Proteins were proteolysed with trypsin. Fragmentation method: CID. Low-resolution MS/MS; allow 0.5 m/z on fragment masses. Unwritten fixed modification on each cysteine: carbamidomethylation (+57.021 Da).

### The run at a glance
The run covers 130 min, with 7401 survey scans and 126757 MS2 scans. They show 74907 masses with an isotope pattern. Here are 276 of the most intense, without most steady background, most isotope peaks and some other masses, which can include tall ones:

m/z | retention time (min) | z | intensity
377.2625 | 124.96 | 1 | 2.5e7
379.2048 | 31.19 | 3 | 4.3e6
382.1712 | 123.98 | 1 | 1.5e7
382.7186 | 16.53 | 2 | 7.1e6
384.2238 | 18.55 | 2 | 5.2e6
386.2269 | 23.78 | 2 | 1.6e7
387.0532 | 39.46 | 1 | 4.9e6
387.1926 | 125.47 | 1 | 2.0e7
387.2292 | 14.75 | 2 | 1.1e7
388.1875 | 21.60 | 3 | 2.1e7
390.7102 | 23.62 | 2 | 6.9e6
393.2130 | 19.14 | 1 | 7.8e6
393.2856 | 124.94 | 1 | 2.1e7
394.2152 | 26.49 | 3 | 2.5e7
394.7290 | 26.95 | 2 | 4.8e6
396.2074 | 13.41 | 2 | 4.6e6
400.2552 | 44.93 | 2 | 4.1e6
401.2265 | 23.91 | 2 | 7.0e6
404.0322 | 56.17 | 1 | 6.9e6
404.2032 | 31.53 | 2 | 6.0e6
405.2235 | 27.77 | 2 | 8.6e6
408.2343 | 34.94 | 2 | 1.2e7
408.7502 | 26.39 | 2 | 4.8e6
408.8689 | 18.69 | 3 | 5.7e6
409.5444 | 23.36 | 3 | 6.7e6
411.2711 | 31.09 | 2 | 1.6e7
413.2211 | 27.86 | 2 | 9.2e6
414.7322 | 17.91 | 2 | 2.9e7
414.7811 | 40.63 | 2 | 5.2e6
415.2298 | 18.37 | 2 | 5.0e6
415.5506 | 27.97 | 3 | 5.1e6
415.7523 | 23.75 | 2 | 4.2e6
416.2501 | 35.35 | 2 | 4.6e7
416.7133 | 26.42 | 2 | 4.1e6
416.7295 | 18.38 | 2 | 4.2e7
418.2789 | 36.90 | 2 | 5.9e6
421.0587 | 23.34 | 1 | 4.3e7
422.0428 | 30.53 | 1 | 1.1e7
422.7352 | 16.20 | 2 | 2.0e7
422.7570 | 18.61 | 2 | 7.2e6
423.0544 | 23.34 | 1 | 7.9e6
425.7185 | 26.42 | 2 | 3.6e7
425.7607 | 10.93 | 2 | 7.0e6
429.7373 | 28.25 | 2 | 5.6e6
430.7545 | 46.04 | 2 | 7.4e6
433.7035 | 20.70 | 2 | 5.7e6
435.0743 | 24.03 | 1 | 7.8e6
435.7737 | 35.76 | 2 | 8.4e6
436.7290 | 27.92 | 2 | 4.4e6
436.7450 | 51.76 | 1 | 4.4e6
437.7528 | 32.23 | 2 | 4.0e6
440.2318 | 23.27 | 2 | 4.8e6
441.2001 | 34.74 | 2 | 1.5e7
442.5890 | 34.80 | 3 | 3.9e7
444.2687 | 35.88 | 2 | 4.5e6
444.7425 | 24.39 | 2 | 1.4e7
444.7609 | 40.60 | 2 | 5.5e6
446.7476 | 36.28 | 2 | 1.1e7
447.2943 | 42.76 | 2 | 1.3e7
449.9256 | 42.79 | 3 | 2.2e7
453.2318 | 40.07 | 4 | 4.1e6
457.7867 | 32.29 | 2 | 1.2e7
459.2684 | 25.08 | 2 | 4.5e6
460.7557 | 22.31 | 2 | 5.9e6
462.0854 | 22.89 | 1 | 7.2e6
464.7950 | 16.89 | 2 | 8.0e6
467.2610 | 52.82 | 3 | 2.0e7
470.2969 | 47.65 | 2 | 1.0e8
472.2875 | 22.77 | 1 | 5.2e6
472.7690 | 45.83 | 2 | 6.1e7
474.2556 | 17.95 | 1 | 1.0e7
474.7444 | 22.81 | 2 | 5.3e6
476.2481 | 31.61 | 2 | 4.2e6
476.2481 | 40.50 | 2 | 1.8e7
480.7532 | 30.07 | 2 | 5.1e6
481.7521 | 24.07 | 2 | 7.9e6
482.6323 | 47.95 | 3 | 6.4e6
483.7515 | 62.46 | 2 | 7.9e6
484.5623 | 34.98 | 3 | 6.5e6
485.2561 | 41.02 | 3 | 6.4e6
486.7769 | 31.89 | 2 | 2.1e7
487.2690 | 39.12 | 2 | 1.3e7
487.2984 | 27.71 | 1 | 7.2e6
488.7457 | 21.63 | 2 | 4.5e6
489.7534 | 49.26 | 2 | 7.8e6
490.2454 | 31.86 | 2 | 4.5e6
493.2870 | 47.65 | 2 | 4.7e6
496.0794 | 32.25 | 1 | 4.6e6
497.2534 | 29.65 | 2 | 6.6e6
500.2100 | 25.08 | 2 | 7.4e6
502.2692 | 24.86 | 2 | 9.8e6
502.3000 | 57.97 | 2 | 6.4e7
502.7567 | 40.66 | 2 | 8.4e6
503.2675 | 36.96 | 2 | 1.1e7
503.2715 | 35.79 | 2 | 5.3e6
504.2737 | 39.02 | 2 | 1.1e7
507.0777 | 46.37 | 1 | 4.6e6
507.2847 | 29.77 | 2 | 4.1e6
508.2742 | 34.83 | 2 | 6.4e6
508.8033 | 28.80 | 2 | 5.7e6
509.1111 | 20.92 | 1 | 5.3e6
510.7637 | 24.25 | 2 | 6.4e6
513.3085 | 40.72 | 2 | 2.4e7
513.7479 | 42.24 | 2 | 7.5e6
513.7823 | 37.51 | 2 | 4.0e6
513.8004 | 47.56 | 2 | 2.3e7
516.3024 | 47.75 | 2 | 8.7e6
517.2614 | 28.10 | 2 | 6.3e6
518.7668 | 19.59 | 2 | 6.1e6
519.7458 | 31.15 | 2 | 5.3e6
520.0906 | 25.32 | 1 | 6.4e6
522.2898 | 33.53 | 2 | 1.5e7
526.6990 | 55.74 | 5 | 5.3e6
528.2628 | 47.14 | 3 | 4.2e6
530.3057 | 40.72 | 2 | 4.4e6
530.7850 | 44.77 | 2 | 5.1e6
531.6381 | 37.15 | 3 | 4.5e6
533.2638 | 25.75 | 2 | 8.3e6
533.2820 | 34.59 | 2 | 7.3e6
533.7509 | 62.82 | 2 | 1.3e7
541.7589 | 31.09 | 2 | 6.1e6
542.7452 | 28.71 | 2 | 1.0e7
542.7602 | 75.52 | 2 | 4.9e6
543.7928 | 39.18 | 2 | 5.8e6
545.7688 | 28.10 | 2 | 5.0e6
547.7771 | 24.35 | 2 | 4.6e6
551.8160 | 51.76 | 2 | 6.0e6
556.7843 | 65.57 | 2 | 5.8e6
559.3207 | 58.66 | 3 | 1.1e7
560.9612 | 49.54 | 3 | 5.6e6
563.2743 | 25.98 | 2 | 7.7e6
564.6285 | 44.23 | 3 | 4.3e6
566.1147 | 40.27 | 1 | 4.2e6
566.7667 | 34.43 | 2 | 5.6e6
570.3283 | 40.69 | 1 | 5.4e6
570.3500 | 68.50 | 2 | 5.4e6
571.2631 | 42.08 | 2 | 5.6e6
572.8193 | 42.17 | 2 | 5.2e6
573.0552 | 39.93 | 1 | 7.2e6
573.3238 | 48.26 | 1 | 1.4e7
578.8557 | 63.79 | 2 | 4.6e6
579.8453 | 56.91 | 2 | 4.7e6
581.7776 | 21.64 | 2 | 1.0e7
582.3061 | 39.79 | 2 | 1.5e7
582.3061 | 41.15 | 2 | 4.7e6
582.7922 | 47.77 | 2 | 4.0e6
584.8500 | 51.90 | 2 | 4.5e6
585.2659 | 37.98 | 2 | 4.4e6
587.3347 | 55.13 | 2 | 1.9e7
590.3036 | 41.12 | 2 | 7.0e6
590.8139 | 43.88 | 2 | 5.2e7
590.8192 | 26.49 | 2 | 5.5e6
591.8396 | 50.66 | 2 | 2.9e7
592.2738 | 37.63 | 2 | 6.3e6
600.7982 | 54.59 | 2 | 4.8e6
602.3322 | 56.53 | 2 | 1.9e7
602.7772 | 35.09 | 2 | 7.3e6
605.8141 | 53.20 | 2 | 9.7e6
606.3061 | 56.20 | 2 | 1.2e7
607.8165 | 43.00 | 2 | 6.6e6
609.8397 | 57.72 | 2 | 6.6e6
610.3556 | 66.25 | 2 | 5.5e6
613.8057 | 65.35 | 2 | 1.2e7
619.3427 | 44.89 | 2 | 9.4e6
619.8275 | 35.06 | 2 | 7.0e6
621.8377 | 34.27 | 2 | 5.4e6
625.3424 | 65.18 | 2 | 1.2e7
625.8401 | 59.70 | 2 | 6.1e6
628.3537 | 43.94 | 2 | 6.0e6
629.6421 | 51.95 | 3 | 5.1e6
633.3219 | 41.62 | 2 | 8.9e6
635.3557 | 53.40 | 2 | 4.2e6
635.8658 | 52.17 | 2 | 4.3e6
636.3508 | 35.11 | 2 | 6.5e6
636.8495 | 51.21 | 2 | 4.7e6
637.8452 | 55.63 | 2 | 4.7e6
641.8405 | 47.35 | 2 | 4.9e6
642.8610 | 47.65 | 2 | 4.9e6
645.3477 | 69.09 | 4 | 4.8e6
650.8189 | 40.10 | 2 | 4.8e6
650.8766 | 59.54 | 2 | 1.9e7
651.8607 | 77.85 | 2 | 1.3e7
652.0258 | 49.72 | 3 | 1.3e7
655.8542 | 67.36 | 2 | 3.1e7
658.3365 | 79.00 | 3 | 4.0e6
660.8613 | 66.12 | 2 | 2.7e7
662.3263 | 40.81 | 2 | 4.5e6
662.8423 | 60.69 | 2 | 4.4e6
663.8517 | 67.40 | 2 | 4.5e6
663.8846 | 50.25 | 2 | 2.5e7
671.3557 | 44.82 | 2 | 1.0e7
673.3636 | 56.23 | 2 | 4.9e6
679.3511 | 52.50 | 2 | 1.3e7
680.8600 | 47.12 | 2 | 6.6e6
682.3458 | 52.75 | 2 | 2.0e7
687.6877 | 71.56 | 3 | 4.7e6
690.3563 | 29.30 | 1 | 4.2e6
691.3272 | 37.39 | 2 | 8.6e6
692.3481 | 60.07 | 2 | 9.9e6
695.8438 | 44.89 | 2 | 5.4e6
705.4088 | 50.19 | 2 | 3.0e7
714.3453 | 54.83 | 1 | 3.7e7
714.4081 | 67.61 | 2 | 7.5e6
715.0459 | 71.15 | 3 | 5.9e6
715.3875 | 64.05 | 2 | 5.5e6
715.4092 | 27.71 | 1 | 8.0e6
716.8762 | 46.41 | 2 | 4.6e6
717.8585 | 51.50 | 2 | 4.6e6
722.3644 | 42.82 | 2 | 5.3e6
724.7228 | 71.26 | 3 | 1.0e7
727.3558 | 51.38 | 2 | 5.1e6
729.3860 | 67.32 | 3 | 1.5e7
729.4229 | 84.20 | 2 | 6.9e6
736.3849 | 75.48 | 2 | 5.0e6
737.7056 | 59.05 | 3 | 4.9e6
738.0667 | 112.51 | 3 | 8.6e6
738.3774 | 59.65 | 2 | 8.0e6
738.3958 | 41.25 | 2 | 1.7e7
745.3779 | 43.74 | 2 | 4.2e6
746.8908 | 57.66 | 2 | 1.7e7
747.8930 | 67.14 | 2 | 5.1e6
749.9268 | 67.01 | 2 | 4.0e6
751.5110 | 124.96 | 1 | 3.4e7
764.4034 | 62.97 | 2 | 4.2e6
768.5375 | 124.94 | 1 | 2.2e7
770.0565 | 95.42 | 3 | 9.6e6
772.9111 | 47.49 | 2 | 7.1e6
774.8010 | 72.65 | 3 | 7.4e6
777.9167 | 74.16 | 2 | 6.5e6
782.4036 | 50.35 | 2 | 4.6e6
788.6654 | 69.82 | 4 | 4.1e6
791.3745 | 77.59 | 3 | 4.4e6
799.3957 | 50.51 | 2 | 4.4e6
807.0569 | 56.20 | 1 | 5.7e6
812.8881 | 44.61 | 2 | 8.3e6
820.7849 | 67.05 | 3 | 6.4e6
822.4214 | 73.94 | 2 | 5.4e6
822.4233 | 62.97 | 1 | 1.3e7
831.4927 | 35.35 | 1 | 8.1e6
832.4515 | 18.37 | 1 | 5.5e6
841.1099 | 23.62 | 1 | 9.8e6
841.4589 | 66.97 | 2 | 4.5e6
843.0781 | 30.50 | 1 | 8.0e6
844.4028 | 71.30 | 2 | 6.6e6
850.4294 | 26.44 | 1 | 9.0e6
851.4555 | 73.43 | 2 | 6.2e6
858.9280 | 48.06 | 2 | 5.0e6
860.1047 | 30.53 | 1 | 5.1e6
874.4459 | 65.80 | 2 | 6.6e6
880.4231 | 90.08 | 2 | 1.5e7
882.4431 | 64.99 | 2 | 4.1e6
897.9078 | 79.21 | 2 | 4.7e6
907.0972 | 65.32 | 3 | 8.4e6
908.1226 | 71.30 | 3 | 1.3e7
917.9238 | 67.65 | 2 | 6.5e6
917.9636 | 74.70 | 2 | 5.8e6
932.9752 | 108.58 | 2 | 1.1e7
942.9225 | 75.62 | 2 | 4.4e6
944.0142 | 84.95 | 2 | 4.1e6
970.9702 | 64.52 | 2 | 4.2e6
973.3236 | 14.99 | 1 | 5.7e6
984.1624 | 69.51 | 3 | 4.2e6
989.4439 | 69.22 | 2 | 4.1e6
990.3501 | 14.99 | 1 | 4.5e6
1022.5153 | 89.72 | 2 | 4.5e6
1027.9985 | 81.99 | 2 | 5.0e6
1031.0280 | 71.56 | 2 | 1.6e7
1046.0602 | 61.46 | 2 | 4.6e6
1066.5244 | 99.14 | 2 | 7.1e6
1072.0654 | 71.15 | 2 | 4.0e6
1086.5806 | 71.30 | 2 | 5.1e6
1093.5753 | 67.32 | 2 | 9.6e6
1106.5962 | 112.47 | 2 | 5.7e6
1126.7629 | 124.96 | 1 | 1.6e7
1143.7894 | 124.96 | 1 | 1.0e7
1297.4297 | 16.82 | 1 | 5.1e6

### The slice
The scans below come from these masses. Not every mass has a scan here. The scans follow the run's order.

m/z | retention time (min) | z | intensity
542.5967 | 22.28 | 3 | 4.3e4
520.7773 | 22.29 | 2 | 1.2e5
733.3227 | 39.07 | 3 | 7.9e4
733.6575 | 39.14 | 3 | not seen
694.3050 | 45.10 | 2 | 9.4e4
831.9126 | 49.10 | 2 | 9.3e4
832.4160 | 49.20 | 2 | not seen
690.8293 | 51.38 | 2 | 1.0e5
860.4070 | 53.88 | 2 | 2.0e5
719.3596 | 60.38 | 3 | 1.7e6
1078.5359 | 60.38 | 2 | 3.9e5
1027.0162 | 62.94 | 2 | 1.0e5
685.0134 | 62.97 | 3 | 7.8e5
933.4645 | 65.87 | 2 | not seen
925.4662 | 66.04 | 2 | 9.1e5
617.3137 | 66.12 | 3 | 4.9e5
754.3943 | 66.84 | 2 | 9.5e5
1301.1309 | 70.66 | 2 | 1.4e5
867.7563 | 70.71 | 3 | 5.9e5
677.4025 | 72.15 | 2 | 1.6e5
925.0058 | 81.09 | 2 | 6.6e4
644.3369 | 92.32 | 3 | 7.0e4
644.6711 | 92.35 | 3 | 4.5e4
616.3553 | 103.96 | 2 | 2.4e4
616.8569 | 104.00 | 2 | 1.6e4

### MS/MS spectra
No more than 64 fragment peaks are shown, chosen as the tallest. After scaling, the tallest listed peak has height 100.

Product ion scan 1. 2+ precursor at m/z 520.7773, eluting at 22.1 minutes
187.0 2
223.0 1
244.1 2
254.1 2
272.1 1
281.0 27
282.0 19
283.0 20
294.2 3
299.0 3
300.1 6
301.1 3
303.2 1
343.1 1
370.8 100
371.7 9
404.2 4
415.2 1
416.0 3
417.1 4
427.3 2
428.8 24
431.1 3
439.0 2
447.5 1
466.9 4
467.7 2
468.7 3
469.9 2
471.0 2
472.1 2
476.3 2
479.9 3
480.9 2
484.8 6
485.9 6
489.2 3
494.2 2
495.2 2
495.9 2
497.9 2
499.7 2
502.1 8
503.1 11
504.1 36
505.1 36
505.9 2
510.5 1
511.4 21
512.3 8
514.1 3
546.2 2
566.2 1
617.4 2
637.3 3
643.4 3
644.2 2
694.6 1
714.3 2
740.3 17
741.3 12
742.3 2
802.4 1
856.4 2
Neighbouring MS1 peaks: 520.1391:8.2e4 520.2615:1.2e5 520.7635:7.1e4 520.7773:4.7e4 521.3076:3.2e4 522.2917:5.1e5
Peak labels:
404.2  y4
428.8  y10++
546.2  y6
637.3  b8
856.4  y10
Possible peptides:
#1 LAPAAAAAGDGR (highly likely)

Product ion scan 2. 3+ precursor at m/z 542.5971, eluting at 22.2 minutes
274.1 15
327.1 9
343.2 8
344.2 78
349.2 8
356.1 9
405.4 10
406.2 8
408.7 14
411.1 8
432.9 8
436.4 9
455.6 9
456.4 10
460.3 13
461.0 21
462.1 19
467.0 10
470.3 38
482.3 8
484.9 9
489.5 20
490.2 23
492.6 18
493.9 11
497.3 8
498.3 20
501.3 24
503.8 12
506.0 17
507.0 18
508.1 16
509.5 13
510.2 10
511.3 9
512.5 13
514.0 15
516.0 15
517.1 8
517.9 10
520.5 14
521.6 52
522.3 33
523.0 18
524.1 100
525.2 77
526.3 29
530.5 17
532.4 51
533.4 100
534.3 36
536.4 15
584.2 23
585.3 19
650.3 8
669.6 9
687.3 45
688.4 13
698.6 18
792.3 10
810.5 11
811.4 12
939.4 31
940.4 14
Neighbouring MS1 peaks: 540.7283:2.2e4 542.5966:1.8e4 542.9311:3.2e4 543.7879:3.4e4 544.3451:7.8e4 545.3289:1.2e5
Peak labels:
327.1  b3
344.2  y6++
408.7  y7++
456.4  b4
470.3  b8++
521.6  y9++
584.2  b5
650.3  y11++
687.3  y6
688.4  y6 isotope
810.5  b7
939.4  b8
940.4  b8 isotope
Possible peptides:
#1 KVVEQPEEPQDN(deam)GR (more likely than not)

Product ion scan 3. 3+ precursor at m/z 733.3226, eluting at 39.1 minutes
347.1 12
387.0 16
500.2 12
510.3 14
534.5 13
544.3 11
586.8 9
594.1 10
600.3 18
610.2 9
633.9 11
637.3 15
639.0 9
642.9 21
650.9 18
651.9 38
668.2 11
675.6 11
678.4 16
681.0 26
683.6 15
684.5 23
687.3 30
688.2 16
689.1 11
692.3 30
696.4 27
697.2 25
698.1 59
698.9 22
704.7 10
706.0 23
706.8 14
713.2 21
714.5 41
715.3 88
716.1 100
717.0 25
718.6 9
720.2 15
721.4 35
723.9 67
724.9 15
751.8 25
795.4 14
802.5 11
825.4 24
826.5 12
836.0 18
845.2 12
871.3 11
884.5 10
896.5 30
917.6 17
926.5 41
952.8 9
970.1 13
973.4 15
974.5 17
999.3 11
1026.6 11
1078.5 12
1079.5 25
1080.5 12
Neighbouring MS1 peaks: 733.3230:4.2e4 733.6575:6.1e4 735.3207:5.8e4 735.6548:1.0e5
Peak labels:
347.1  y3
500.2  b9++
510.3  y4
600.3  y11++
651.9  b12++
678.4  y6-H2O or b13-H2O++
687.3  b13++
696.4  y6
751.8  b14++
795.4  b15++
825.4  y7
826.5  y7 isotope
845.2  b16++
896.5  y8
926.5  b17++
970.1  b18++
999.3  b9
1026.6  b19++
Possible peptides:
#1 VHCAESGEESSEAESVYSLK (almost certain)

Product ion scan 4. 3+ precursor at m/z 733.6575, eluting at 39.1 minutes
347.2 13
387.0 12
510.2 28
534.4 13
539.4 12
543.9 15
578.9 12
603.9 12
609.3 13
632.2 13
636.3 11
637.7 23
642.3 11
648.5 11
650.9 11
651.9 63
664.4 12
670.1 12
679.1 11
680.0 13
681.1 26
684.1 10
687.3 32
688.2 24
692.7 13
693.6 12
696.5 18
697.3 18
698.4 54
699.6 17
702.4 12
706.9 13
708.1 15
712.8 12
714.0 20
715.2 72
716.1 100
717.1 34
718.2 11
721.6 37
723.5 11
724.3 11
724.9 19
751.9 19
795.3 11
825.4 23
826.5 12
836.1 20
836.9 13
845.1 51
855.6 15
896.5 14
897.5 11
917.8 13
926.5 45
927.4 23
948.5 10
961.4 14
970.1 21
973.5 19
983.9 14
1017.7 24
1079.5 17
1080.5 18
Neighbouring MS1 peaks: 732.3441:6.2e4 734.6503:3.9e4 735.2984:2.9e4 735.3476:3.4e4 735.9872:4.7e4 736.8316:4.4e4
Peak labels:
347.2  y3
510.2  y4
543.9  b10++
609.3  y5
651.9  b12++
687.3  b13++
696.5  y6
751.9  b14++
795.3  b15++
825.4  y7
826.5  y7 isotope
845.1  b16++
896.5  y8
926.5  b17++
970.1  b18++
Possible peptides:
#1 VHCAESGEESSEAESVYSLK picked at isotope +1 (almost certain)

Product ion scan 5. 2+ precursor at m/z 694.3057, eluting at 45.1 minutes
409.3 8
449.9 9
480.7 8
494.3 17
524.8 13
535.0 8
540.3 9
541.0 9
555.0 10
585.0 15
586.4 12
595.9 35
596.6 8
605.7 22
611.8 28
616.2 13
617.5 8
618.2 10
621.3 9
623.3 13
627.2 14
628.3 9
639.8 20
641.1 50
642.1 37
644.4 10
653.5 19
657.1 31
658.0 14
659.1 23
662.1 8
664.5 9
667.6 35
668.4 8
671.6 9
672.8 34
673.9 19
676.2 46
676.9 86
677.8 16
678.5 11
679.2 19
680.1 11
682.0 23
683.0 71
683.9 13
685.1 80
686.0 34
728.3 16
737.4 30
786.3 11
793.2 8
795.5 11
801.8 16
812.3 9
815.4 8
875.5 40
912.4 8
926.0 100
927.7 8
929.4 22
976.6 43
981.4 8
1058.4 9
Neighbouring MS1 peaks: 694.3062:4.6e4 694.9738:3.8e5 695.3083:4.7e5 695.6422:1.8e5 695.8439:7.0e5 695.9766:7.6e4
Peak labels:
409.3  y3
540.3  y4
586.4  y10++
627.2  y5
685.1  prec-H2O++
728.3  y6
815.4  y7
912.4  y8-NH3
929.4  y8
1058.4  y9
Possible peptides:
#1 ESLENSTSMFDK (almost certain)

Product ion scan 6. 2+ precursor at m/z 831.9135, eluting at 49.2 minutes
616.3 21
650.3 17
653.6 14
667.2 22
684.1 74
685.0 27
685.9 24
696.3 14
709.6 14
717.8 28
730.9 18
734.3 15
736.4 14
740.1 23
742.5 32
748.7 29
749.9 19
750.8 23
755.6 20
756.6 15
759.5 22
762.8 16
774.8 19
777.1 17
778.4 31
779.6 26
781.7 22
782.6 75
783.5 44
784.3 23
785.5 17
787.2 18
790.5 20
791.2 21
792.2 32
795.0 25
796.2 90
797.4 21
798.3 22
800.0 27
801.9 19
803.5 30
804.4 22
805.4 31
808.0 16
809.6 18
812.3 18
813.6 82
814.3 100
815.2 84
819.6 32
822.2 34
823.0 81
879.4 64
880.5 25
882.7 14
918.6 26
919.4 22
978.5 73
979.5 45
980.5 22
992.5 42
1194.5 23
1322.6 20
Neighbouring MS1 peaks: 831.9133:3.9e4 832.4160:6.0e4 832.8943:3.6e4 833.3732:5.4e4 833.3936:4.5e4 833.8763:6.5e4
Peak labels:
650.3  y5-NH3
667.2  y5
823.0  prec-H2O++
879.4  y7
880.5  y7 isotope
978.5  b10-H2O
979.5  b10-H2O isotope
992.5  y8
1322.6  y11
Possible peptides:
#1 APATTTQLPDDYLEK (highly likely)

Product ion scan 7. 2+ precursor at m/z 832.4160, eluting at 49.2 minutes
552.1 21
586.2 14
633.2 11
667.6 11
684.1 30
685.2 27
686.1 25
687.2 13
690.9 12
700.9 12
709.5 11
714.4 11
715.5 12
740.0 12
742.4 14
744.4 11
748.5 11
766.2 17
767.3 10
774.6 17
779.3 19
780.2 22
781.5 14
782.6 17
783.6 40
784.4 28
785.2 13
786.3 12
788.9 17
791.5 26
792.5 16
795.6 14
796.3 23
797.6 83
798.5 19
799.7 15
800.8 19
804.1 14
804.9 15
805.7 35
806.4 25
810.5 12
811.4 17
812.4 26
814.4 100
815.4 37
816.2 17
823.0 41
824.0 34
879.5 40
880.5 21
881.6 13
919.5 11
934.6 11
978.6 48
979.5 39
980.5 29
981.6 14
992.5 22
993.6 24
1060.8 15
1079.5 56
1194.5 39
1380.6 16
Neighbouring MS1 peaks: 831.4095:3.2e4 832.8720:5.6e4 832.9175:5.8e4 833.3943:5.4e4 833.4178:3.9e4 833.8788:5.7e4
Peak labels:
823.0  prec-H2O++
879.5  y7
880.5  y7 isotope
978.6  b10-H2O
992.5  y8
Possible peptides:
#1 APATTTQLPDDYLEK picked at isotope +1 (more likely than not)

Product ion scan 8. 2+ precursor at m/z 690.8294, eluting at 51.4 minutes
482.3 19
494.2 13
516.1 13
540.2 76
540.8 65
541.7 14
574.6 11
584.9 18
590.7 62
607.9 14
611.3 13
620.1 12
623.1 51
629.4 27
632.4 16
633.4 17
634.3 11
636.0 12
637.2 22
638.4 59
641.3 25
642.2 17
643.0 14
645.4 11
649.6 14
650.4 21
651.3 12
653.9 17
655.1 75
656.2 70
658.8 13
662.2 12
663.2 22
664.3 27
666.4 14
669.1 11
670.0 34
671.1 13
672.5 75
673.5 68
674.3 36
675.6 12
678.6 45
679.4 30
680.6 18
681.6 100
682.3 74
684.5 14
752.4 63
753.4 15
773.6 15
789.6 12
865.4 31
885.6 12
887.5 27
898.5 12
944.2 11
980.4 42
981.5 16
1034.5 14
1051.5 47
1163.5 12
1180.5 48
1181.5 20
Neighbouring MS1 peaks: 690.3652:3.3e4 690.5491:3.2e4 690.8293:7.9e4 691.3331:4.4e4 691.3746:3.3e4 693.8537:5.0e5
Peak labels:
494.2  y4
590.7  y10++
611.3  b6-H2O
629.4  b6
641.3  y11++
681.6  prec-H2O++
752.4  y6
753.4  y6 isotope
865.4  y7
887.5  b8
980.4  y8
981.5  y8 isotope
1034.5  b9
1051.5  y9
1163.5  b10
1180.5  y10
1181.5  y10 isotope
Possible peptides:
#1 VTEADIEEFEAK (almost certain)

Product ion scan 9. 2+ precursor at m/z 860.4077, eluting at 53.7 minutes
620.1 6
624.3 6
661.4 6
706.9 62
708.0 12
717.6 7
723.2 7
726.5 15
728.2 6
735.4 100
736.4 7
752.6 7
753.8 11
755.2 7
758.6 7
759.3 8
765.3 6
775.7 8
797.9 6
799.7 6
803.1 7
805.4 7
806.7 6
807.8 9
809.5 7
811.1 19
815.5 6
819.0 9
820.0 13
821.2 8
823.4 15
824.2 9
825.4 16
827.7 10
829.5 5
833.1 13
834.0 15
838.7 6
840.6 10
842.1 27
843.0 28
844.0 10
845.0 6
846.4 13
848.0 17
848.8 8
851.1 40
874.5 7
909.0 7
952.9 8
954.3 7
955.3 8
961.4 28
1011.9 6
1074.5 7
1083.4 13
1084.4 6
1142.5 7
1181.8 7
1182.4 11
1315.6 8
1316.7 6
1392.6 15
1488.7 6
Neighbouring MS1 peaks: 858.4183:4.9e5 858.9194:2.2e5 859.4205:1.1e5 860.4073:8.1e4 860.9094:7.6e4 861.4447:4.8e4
Peak labels:
661.4  y6
706.9  y14++
726.5  y15-H2O++
735.4  y15++
759.3  b8
829.5  y8-NH3
846.4  y8
851.1  prec-H2O++
874.5  b9
961.4  y9
1074.5  y10
1315.6  y13 or b13-NH3
1488.7  b15
Possible peptides:
#1 SYGPPGSIN(deam)GQWSGVGR (almost certain)

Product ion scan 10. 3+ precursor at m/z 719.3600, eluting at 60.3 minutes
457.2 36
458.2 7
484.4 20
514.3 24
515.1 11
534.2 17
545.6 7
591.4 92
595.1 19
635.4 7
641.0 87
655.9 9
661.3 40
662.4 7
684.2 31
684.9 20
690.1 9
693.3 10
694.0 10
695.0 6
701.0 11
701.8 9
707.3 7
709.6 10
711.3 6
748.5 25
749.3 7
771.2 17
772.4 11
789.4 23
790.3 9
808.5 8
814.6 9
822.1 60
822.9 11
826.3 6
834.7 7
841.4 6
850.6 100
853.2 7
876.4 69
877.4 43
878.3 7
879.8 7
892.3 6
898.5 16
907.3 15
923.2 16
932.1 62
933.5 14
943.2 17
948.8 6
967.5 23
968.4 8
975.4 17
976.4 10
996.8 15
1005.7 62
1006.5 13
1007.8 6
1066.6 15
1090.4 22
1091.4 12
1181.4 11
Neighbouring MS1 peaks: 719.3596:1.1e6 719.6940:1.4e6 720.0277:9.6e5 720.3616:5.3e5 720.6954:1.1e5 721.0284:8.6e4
Peak labels:
457.2  y3 or b6
484.4  b11++
514.3  y4
591.4  b13++
641.0  b14++
661.3  y5
662.4  y5 isotope
684.2  b15++
693.3  y12++
748.5  b16++
789.4  y6
790.3  y6 isotope
822.1  b17++
850.6  y15++ or b18++
876.4  y7
877.4  y7 isotope
932.1  b19++
943.2  y18++
967.5  b11
968.4  b11 isotope
975.4  y8
976.4  y8 isotope
1005.7  b20++
1066.6  b12
1090.4  y9
1091.4  y9 isotope
Possible peptides:
#1 AAEAGGDKAPVVDVSQFGYFK (almost certain)

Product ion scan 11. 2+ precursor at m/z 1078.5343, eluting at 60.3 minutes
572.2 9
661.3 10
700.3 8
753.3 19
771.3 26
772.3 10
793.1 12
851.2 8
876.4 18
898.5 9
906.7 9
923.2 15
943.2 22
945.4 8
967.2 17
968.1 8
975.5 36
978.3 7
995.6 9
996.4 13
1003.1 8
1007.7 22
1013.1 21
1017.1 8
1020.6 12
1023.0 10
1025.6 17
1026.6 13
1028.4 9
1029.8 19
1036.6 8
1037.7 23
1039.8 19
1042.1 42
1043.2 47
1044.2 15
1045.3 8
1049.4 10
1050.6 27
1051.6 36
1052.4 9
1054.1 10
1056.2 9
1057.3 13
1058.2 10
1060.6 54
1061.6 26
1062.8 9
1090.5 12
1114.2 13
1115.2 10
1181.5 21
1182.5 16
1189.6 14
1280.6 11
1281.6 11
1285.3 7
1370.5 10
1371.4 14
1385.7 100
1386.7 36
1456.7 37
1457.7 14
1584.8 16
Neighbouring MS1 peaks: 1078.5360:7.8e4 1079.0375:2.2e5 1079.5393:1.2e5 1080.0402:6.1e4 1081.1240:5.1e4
Same neutral mass as scan 10, at another charge and at about the same time. Recurring here: that scan's y5, y7, y8 and y9.
Peak labels:
572.2  b7
661.3  y5
700.3  b8
753.3  b9-H2O
771.3  b9
793.1  y14++
876.4  y7
975.5  y8
1007.7  y19++
1043.2  y20++
1049.4  b12-NH3
1090.5  y9
1181.5  b13
1182.5  b13 isotope
1189.6  y10
1280.6  b14
1281.6  b14 isotope
1385.7  y12
1386.7  y12 isotope
1456.7  y13
1457.7  y13 isotope
1584.8  y14
Possible peptides:
#1 AAEAGGDKAPVVDVSQFGYFK (almost certain)

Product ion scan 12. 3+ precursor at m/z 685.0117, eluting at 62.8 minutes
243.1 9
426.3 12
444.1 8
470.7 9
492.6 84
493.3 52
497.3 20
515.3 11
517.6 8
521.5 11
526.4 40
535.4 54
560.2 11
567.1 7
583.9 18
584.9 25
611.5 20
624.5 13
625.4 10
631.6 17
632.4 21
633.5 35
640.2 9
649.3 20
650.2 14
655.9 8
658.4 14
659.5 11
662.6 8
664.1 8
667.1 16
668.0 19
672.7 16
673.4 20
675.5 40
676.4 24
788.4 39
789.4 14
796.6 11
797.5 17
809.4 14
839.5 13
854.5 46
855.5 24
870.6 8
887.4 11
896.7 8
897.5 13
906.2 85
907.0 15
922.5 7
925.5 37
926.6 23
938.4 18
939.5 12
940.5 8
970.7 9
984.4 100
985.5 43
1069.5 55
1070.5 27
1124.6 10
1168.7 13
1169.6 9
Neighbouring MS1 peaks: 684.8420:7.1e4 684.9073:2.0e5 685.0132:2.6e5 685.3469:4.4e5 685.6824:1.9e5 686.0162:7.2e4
Peak labels:
243.1  b2
470.7  b8++
492.6  y8++
526.4  b9-H2O++
535.4  b9++
560.2  y4
583.9  b10++
624.5  b11-H2O++
633.5  b11++
662.6  y11-H2O++
675.5  y5
788.4  y6
789.4  y6 isotope
839.5  b7
870.6  y14++
887.4  y7
906.2  y15++
922.5  b8-H2O
970.7  y16++
984.4  y8
985.5  y8 isotope
1069.5  b9
1070.5  b9 isotope
Possible peptides:
#1 LEAFHIQTEPVIDYYSK (almost certain)

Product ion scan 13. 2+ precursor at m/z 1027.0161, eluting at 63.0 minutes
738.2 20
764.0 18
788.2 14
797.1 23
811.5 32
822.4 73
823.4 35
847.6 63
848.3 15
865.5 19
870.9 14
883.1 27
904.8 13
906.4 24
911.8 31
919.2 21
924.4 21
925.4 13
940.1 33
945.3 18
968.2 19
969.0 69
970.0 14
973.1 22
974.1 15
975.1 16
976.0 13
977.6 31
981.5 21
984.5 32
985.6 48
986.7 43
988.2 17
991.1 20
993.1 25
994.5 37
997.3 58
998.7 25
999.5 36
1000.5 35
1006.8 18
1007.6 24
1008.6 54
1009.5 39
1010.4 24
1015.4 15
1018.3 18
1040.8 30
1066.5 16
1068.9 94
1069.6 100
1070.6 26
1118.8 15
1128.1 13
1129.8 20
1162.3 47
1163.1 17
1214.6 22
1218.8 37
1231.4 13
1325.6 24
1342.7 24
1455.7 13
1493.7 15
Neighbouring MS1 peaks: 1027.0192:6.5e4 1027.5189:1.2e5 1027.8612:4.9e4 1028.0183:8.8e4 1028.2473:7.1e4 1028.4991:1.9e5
Peak labels:
797.1  y13++
822.4  b7-NH3
823.4  b7-NH3 isotope
984.5  y8
1018.3  prec-H2O++
1069.6  b9
1070.6  b9 isotope
1214.6  y10
1342.7  y11
1455.7  y12
1493.7  b13
Possible peptides:
#1 LEAFHIQTEPVIDYYSK (almost certain)

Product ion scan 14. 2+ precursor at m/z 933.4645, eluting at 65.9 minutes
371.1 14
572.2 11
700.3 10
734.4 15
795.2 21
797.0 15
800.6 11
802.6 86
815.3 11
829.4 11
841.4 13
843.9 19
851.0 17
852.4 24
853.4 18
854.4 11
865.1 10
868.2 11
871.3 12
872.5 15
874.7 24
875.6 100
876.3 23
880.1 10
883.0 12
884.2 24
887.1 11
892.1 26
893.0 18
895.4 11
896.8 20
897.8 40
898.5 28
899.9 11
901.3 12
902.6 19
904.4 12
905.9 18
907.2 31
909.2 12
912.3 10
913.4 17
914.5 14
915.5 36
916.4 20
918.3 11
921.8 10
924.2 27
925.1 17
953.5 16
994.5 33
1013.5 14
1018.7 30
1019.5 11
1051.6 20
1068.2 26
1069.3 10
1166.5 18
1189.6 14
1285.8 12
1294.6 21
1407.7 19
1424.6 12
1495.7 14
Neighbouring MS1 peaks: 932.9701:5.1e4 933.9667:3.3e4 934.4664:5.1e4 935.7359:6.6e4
Peak labels:
371.1  y3
572.2  b5
700.3  b6
802.6  y16++
815.3  b7
872.5  b8
994.5  y10
1051.6  y11
1166.5  y12
1294.6  y13
1407.7  y14
1424.6  b14
1495.7  b15
Possible peptides:
#1 DM(ox)PVLQDGPPPGGFAPVR (almost certain)

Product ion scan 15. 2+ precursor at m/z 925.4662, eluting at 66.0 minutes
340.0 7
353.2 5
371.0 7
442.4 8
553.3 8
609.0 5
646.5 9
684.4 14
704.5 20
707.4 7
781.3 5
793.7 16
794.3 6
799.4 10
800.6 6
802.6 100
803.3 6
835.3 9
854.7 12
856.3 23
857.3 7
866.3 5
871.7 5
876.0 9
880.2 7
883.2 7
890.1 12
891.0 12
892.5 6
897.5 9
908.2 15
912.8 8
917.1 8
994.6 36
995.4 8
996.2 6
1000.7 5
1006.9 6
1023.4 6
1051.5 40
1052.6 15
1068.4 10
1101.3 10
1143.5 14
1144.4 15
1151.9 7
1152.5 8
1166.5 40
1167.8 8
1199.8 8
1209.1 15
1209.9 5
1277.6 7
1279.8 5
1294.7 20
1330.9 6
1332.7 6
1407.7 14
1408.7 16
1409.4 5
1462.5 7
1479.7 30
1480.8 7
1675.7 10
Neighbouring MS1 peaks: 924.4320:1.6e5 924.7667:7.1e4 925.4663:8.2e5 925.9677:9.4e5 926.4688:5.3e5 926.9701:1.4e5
Relative to scan 14, this peptide measures about 16.00 Da lighter. The peaks in common include that scan's y3, y10, y11, y12, y13, y14 and y16++. Moved by the same mass: scan 14's b6 to 684.4, b7 to 799.4, b8 to 856.3, b14 to 1408.7, b15 to 1479.7.
Peak labels:
353.2  y3-H2O
371.0  y3
442.4  y4
646.5  y6
684.4  b6
704.5  y14++
781.3  b7-H2O
793.7  y16-H2O++
799.4  b7
800.6  y8
802.6  y16++
856.3  b8
857.3  b8 isotope
897.5  y9
994.6  y10
995.4  y10 isotope
1051.5  y11
1052.6  y11 isotope
1166.5  y12
1277.6  y13-NH3
1294.7  y13
1407.7  y14
1408.7  b14
1479.7  b15
1480.8  b15 isotope
1675.7  b17
Possible peptides:
#1 DMPVLQDGPPPGGFAPVR (almost certain)

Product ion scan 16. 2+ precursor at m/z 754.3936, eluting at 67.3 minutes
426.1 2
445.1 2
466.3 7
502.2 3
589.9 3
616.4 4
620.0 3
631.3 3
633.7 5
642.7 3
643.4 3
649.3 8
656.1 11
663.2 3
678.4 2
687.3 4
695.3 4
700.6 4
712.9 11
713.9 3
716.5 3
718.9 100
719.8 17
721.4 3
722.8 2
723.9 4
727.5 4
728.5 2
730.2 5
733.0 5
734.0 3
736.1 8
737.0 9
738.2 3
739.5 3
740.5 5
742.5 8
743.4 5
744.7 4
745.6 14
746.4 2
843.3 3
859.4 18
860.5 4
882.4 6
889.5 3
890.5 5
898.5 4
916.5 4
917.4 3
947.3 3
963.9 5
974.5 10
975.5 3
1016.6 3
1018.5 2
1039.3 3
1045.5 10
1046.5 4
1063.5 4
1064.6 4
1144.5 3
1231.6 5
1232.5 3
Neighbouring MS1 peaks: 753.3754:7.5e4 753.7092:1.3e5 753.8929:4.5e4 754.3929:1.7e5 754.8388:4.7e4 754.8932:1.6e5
Peak labels:
445.1  b4-H2O
502.2  y4
649.3  b6 or y5
745.6  prec-H2O++
859.4  b8 or y7
974.5  y8
975.5  y8 isotope
1045.5  y9
1046.5  y9 isotope
Possible peptides:
#1 FESVADPLFNQLK (almost certain)

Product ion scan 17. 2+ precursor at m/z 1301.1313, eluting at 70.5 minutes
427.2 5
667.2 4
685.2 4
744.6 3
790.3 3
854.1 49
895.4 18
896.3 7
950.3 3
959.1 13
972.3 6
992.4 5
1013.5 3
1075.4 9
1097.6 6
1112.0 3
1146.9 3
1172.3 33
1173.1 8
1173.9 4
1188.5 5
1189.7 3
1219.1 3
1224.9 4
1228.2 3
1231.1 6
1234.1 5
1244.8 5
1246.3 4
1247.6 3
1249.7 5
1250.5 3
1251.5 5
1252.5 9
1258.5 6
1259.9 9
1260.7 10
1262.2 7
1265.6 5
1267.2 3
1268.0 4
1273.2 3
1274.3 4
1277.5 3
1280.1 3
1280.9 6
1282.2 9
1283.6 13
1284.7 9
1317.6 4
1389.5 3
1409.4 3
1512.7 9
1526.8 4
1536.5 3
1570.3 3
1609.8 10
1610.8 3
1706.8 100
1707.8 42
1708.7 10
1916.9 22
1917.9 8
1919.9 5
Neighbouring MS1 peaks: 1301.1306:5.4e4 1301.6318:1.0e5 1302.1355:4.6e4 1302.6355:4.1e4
Peak labels:
667.2  b6-H2O
685.2  b6
790.3  y6
854.1  y15++
895.4  b8
896.3  b8 isotope
959.1  y17++
992.4  b9
1075.4  y9
1172.3  y21++
1188.5  y10
1189.7  y10 isotope
1512.7  y13
1526.8  b14
1609.8  y14
1610.8  y14 isotope
1706.8  y15
1707.8  y15 isotope
1916.9  y17
1917.9  y17 isotope
Possible peptides:
#1 EEPEAEPLPPPVQLGEVDEEELR (highly likely)

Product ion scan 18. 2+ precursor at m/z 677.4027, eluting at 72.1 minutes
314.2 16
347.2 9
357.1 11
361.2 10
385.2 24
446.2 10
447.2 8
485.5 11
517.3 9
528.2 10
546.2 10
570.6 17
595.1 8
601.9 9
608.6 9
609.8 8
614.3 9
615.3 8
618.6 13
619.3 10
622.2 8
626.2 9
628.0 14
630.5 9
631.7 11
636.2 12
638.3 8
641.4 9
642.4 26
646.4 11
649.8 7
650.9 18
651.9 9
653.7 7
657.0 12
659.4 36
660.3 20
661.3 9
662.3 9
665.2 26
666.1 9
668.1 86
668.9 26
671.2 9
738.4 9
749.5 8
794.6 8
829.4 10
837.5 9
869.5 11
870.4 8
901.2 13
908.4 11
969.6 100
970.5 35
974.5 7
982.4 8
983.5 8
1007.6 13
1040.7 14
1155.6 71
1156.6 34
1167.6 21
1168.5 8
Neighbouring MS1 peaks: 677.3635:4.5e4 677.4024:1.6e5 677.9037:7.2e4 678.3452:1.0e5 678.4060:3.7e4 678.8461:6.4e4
Peak labels:
314.2  b3
347.2  y3
357.1  a4
385.2  b4
446.2  y4
485.5  y9++
517.3  y5
628.0  y12++
630.5  y6
668.1  prec-H2O++
837.5  b8
908.4  b9
969.6  y9
970.5  y9 isotope
1007.6  b10
1040.7  y10
1155.6  y11
1156.6  y11 isotope
Possible peptides:
#1 VVDAPEILAVISK (almost certain)

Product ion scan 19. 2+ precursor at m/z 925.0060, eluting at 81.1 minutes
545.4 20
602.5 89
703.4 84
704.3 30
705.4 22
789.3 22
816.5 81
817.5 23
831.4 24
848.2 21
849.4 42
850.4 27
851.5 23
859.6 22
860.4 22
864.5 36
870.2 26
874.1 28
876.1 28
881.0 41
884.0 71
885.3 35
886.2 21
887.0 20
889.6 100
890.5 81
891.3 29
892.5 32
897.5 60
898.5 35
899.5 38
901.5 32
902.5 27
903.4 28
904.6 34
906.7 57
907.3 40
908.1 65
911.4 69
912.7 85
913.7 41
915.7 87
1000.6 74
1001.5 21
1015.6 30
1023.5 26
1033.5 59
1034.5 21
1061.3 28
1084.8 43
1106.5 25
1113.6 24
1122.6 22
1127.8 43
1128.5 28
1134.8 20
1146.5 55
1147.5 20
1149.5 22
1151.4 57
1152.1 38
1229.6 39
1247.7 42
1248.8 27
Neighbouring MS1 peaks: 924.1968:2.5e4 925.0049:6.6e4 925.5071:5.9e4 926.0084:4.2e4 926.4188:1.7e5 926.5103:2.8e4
Peak labels:
545.4  y5
602.5  y6
703.4  y7
704.3  y7 isotope
816.5  y8
817.5  y8 isotope
831.4  b7-H2O
849.4  b7
850.4  b7 isotope
903.4  b8-NH3
915.7  prec-H2O++
1000.6  y10
1001.5  y10 isotope
1033.5  b9
1034.5  b9 isotope
1113.6  y11
1128.5  b10-H2O
1229.6  b11-H2O
1247.7  b11
1248.8  b11 isotope
Possible peptides:
#1 TQYLDDIAILTGGTVIR (highly likely)

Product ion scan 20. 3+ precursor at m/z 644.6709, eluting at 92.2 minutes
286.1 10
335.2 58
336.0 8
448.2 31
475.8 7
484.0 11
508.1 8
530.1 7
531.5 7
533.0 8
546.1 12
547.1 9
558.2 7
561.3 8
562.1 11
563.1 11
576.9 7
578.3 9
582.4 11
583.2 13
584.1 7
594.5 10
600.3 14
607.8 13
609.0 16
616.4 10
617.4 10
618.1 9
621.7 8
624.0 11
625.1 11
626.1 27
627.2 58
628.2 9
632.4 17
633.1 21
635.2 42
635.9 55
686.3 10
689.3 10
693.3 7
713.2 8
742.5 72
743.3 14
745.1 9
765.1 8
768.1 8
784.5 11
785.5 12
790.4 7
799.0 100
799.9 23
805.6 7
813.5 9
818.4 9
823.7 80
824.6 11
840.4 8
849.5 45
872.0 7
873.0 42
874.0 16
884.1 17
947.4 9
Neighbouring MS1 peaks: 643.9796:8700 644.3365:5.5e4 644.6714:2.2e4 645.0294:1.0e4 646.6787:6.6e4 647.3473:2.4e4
Peak labels:
286.1  b3
335.2  y3
448.2  y4
561.3  y5
583.2  b6-NH3
600.3  b6
689.3  y6
713.2  b7
742.5  b14++
784.5  b8
799.0  b15++
818.4  y7
823.7  y15++
840.4  b16-H2O++
849.5  b16++
873.0  y16++
884.1  b17-H2O++
947.4  y8
Possible peptides:
#1 DAVANELASLEEQLITSK picked at isotope +1 (almost certain)

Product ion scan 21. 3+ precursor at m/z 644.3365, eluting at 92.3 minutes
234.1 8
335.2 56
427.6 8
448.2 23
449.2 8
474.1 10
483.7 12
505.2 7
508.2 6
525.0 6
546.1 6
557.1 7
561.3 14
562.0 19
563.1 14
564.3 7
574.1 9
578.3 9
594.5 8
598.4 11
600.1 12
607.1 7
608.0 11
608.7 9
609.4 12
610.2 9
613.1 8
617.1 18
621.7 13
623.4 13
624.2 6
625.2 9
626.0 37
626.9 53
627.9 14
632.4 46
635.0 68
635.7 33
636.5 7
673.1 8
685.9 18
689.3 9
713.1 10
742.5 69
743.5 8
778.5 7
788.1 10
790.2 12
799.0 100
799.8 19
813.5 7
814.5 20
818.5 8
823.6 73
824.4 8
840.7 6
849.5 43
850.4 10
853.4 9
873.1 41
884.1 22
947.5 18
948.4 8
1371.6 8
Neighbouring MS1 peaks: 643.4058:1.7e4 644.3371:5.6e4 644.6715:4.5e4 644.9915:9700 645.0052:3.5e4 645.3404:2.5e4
Peak labels:
234.1  y2
335.2  y3
448.2  y4
449.2  y4 isotope
483.7  b10-H2O++
557.1  b11++
561.3  y5
574.1  y10++
600.1  b6
621.7  b12++
685.9  b13++
689.3  y6
742.5  b14++
788.1  y14++
799.0  b15++
814.5  y15-H2O++
818.5  y7
823.6  y15++
849.5  b16++
853.4  b9-H2O
873.1  y16++
884.1  b17-H2O++
947.5  y8
948.4  y8 isotope
Possible peptides:
#1 DAVANELASLEEQLITSK (almost certain)

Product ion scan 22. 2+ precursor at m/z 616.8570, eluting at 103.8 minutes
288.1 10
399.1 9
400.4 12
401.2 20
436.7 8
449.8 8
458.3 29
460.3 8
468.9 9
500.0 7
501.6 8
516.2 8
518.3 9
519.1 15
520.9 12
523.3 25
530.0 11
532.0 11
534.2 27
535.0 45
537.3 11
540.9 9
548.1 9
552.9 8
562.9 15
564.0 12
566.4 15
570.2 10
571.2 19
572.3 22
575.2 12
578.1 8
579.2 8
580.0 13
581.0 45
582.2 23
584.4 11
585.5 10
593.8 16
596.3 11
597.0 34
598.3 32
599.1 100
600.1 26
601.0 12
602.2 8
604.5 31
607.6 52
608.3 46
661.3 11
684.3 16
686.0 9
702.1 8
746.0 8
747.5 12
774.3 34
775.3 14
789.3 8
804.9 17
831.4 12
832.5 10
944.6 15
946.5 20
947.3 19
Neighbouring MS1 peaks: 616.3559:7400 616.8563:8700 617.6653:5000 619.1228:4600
Peak labels:
288.1  y2
401.2  y3 or b4
458.3  y4
523.3  y9++
548.1  b5
571.2  y5
607.6  prec-H2O++
608.3  prec-NH3++
661.3  b6
684.3  y6
774.3  b7
775.3  b7 isotope
831.4  b8 or y7
944.6  b9
946.5  y8
Possible peptides:
#1 DAVDFLIGLLR picked at isotope +1 (almost certain)

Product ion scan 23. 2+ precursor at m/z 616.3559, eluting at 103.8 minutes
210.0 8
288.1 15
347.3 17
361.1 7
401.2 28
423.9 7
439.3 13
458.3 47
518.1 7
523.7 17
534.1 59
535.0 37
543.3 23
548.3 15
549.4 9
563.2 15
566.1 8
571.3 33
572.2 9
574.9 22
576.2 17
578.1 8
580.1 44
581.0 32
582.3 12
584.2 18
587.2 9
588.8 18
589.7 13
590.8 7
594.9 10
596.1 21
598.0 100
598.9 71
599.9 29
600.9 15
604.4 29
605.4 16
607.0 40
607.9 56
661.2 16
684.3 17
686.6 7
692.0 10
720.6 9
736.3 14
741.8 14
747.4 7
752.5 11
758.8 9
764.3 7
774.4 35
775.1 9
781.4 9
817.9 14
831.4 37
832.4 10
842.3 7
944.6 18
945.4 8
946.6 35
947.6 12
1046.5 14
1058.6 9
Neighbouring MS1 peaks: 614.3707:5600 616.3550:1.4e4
Peak labels:
288.1  y2
401.2  b4 or y3
458.3  y4
548.3  b5
571.3  y5
572.2  y5 isotope
607.0  prec-H2O++
661.2  b6
684.3  y6
774.4  b7
831.4  y7
832.4  y7 isotope
944.6  b9
945.4  b9 isotope
946.6  y8
947.6  y8 isotope
Possible peptides:
#1 DAVDFLIGLLR (almost certain)

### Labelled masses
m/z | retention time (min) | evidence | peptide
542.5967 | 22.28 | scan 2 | KVVEQPEEPQDN(deam)GR (uncertain)
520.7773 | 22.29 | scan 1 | LAPAAAAAGDGR
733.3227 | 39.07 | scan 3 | VHCAESGEESSEAESVYSLK
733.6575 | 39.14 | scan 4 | VHCAESGEESSEAESVYSLK picked at isotope +1
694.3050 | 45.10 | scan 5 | ESLENSTSMFDK
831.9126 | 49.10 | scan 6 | APATTTQLPDDYLEK
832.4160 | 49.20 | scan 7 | APATTTQLPDDYLEK picked at isotope +1 (uncertain)
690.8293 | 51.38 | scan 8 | VTEADIEEFEAK
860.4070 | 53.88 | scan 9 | SYGPPGSIN(deam)GQWSGVGR
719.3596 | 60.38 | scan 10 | AAEAGGDKAPVVDVSQFGYFK
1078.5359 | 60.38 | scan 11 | AAEAGGDKAPVVDVSQFGYFK
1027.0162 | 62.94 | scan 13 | LEAFHIQTEPVIDYYSK
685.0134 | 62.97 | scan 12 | LEAFHIQTEPVIDYYSK
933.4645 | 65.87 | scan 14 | DM(ox)PVLQDGPPPGGFAPVR
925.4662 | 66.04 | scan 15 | DMPVLQDGPPPGGFAPVR
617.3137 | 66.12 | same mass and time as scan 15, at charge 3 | DMPVLQDGPPPGGFAPVR
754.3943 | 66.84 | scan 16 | FESVADPLFNQLK
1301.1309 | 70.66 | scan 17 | EEPEAEPLPPPVQLGEVDEEELR
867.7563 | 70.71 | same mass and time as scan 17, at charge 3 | EEPEAEPLPPPVQLGEVDEEELR
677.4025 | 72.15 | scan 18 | VVDAPEILAVISK
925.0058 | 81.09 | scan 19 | TQYLDDIAILTGGTVIR
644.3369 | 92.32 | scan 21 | DAVANELASLEEQLITSK
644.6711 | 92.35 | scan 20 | DAVANELASLEEQLITSK picked at isotope +1
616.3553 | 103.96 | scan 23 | DAVDFLIGLLR
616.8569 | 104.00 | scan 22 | DAVDFLIGLLR picked at isotope +1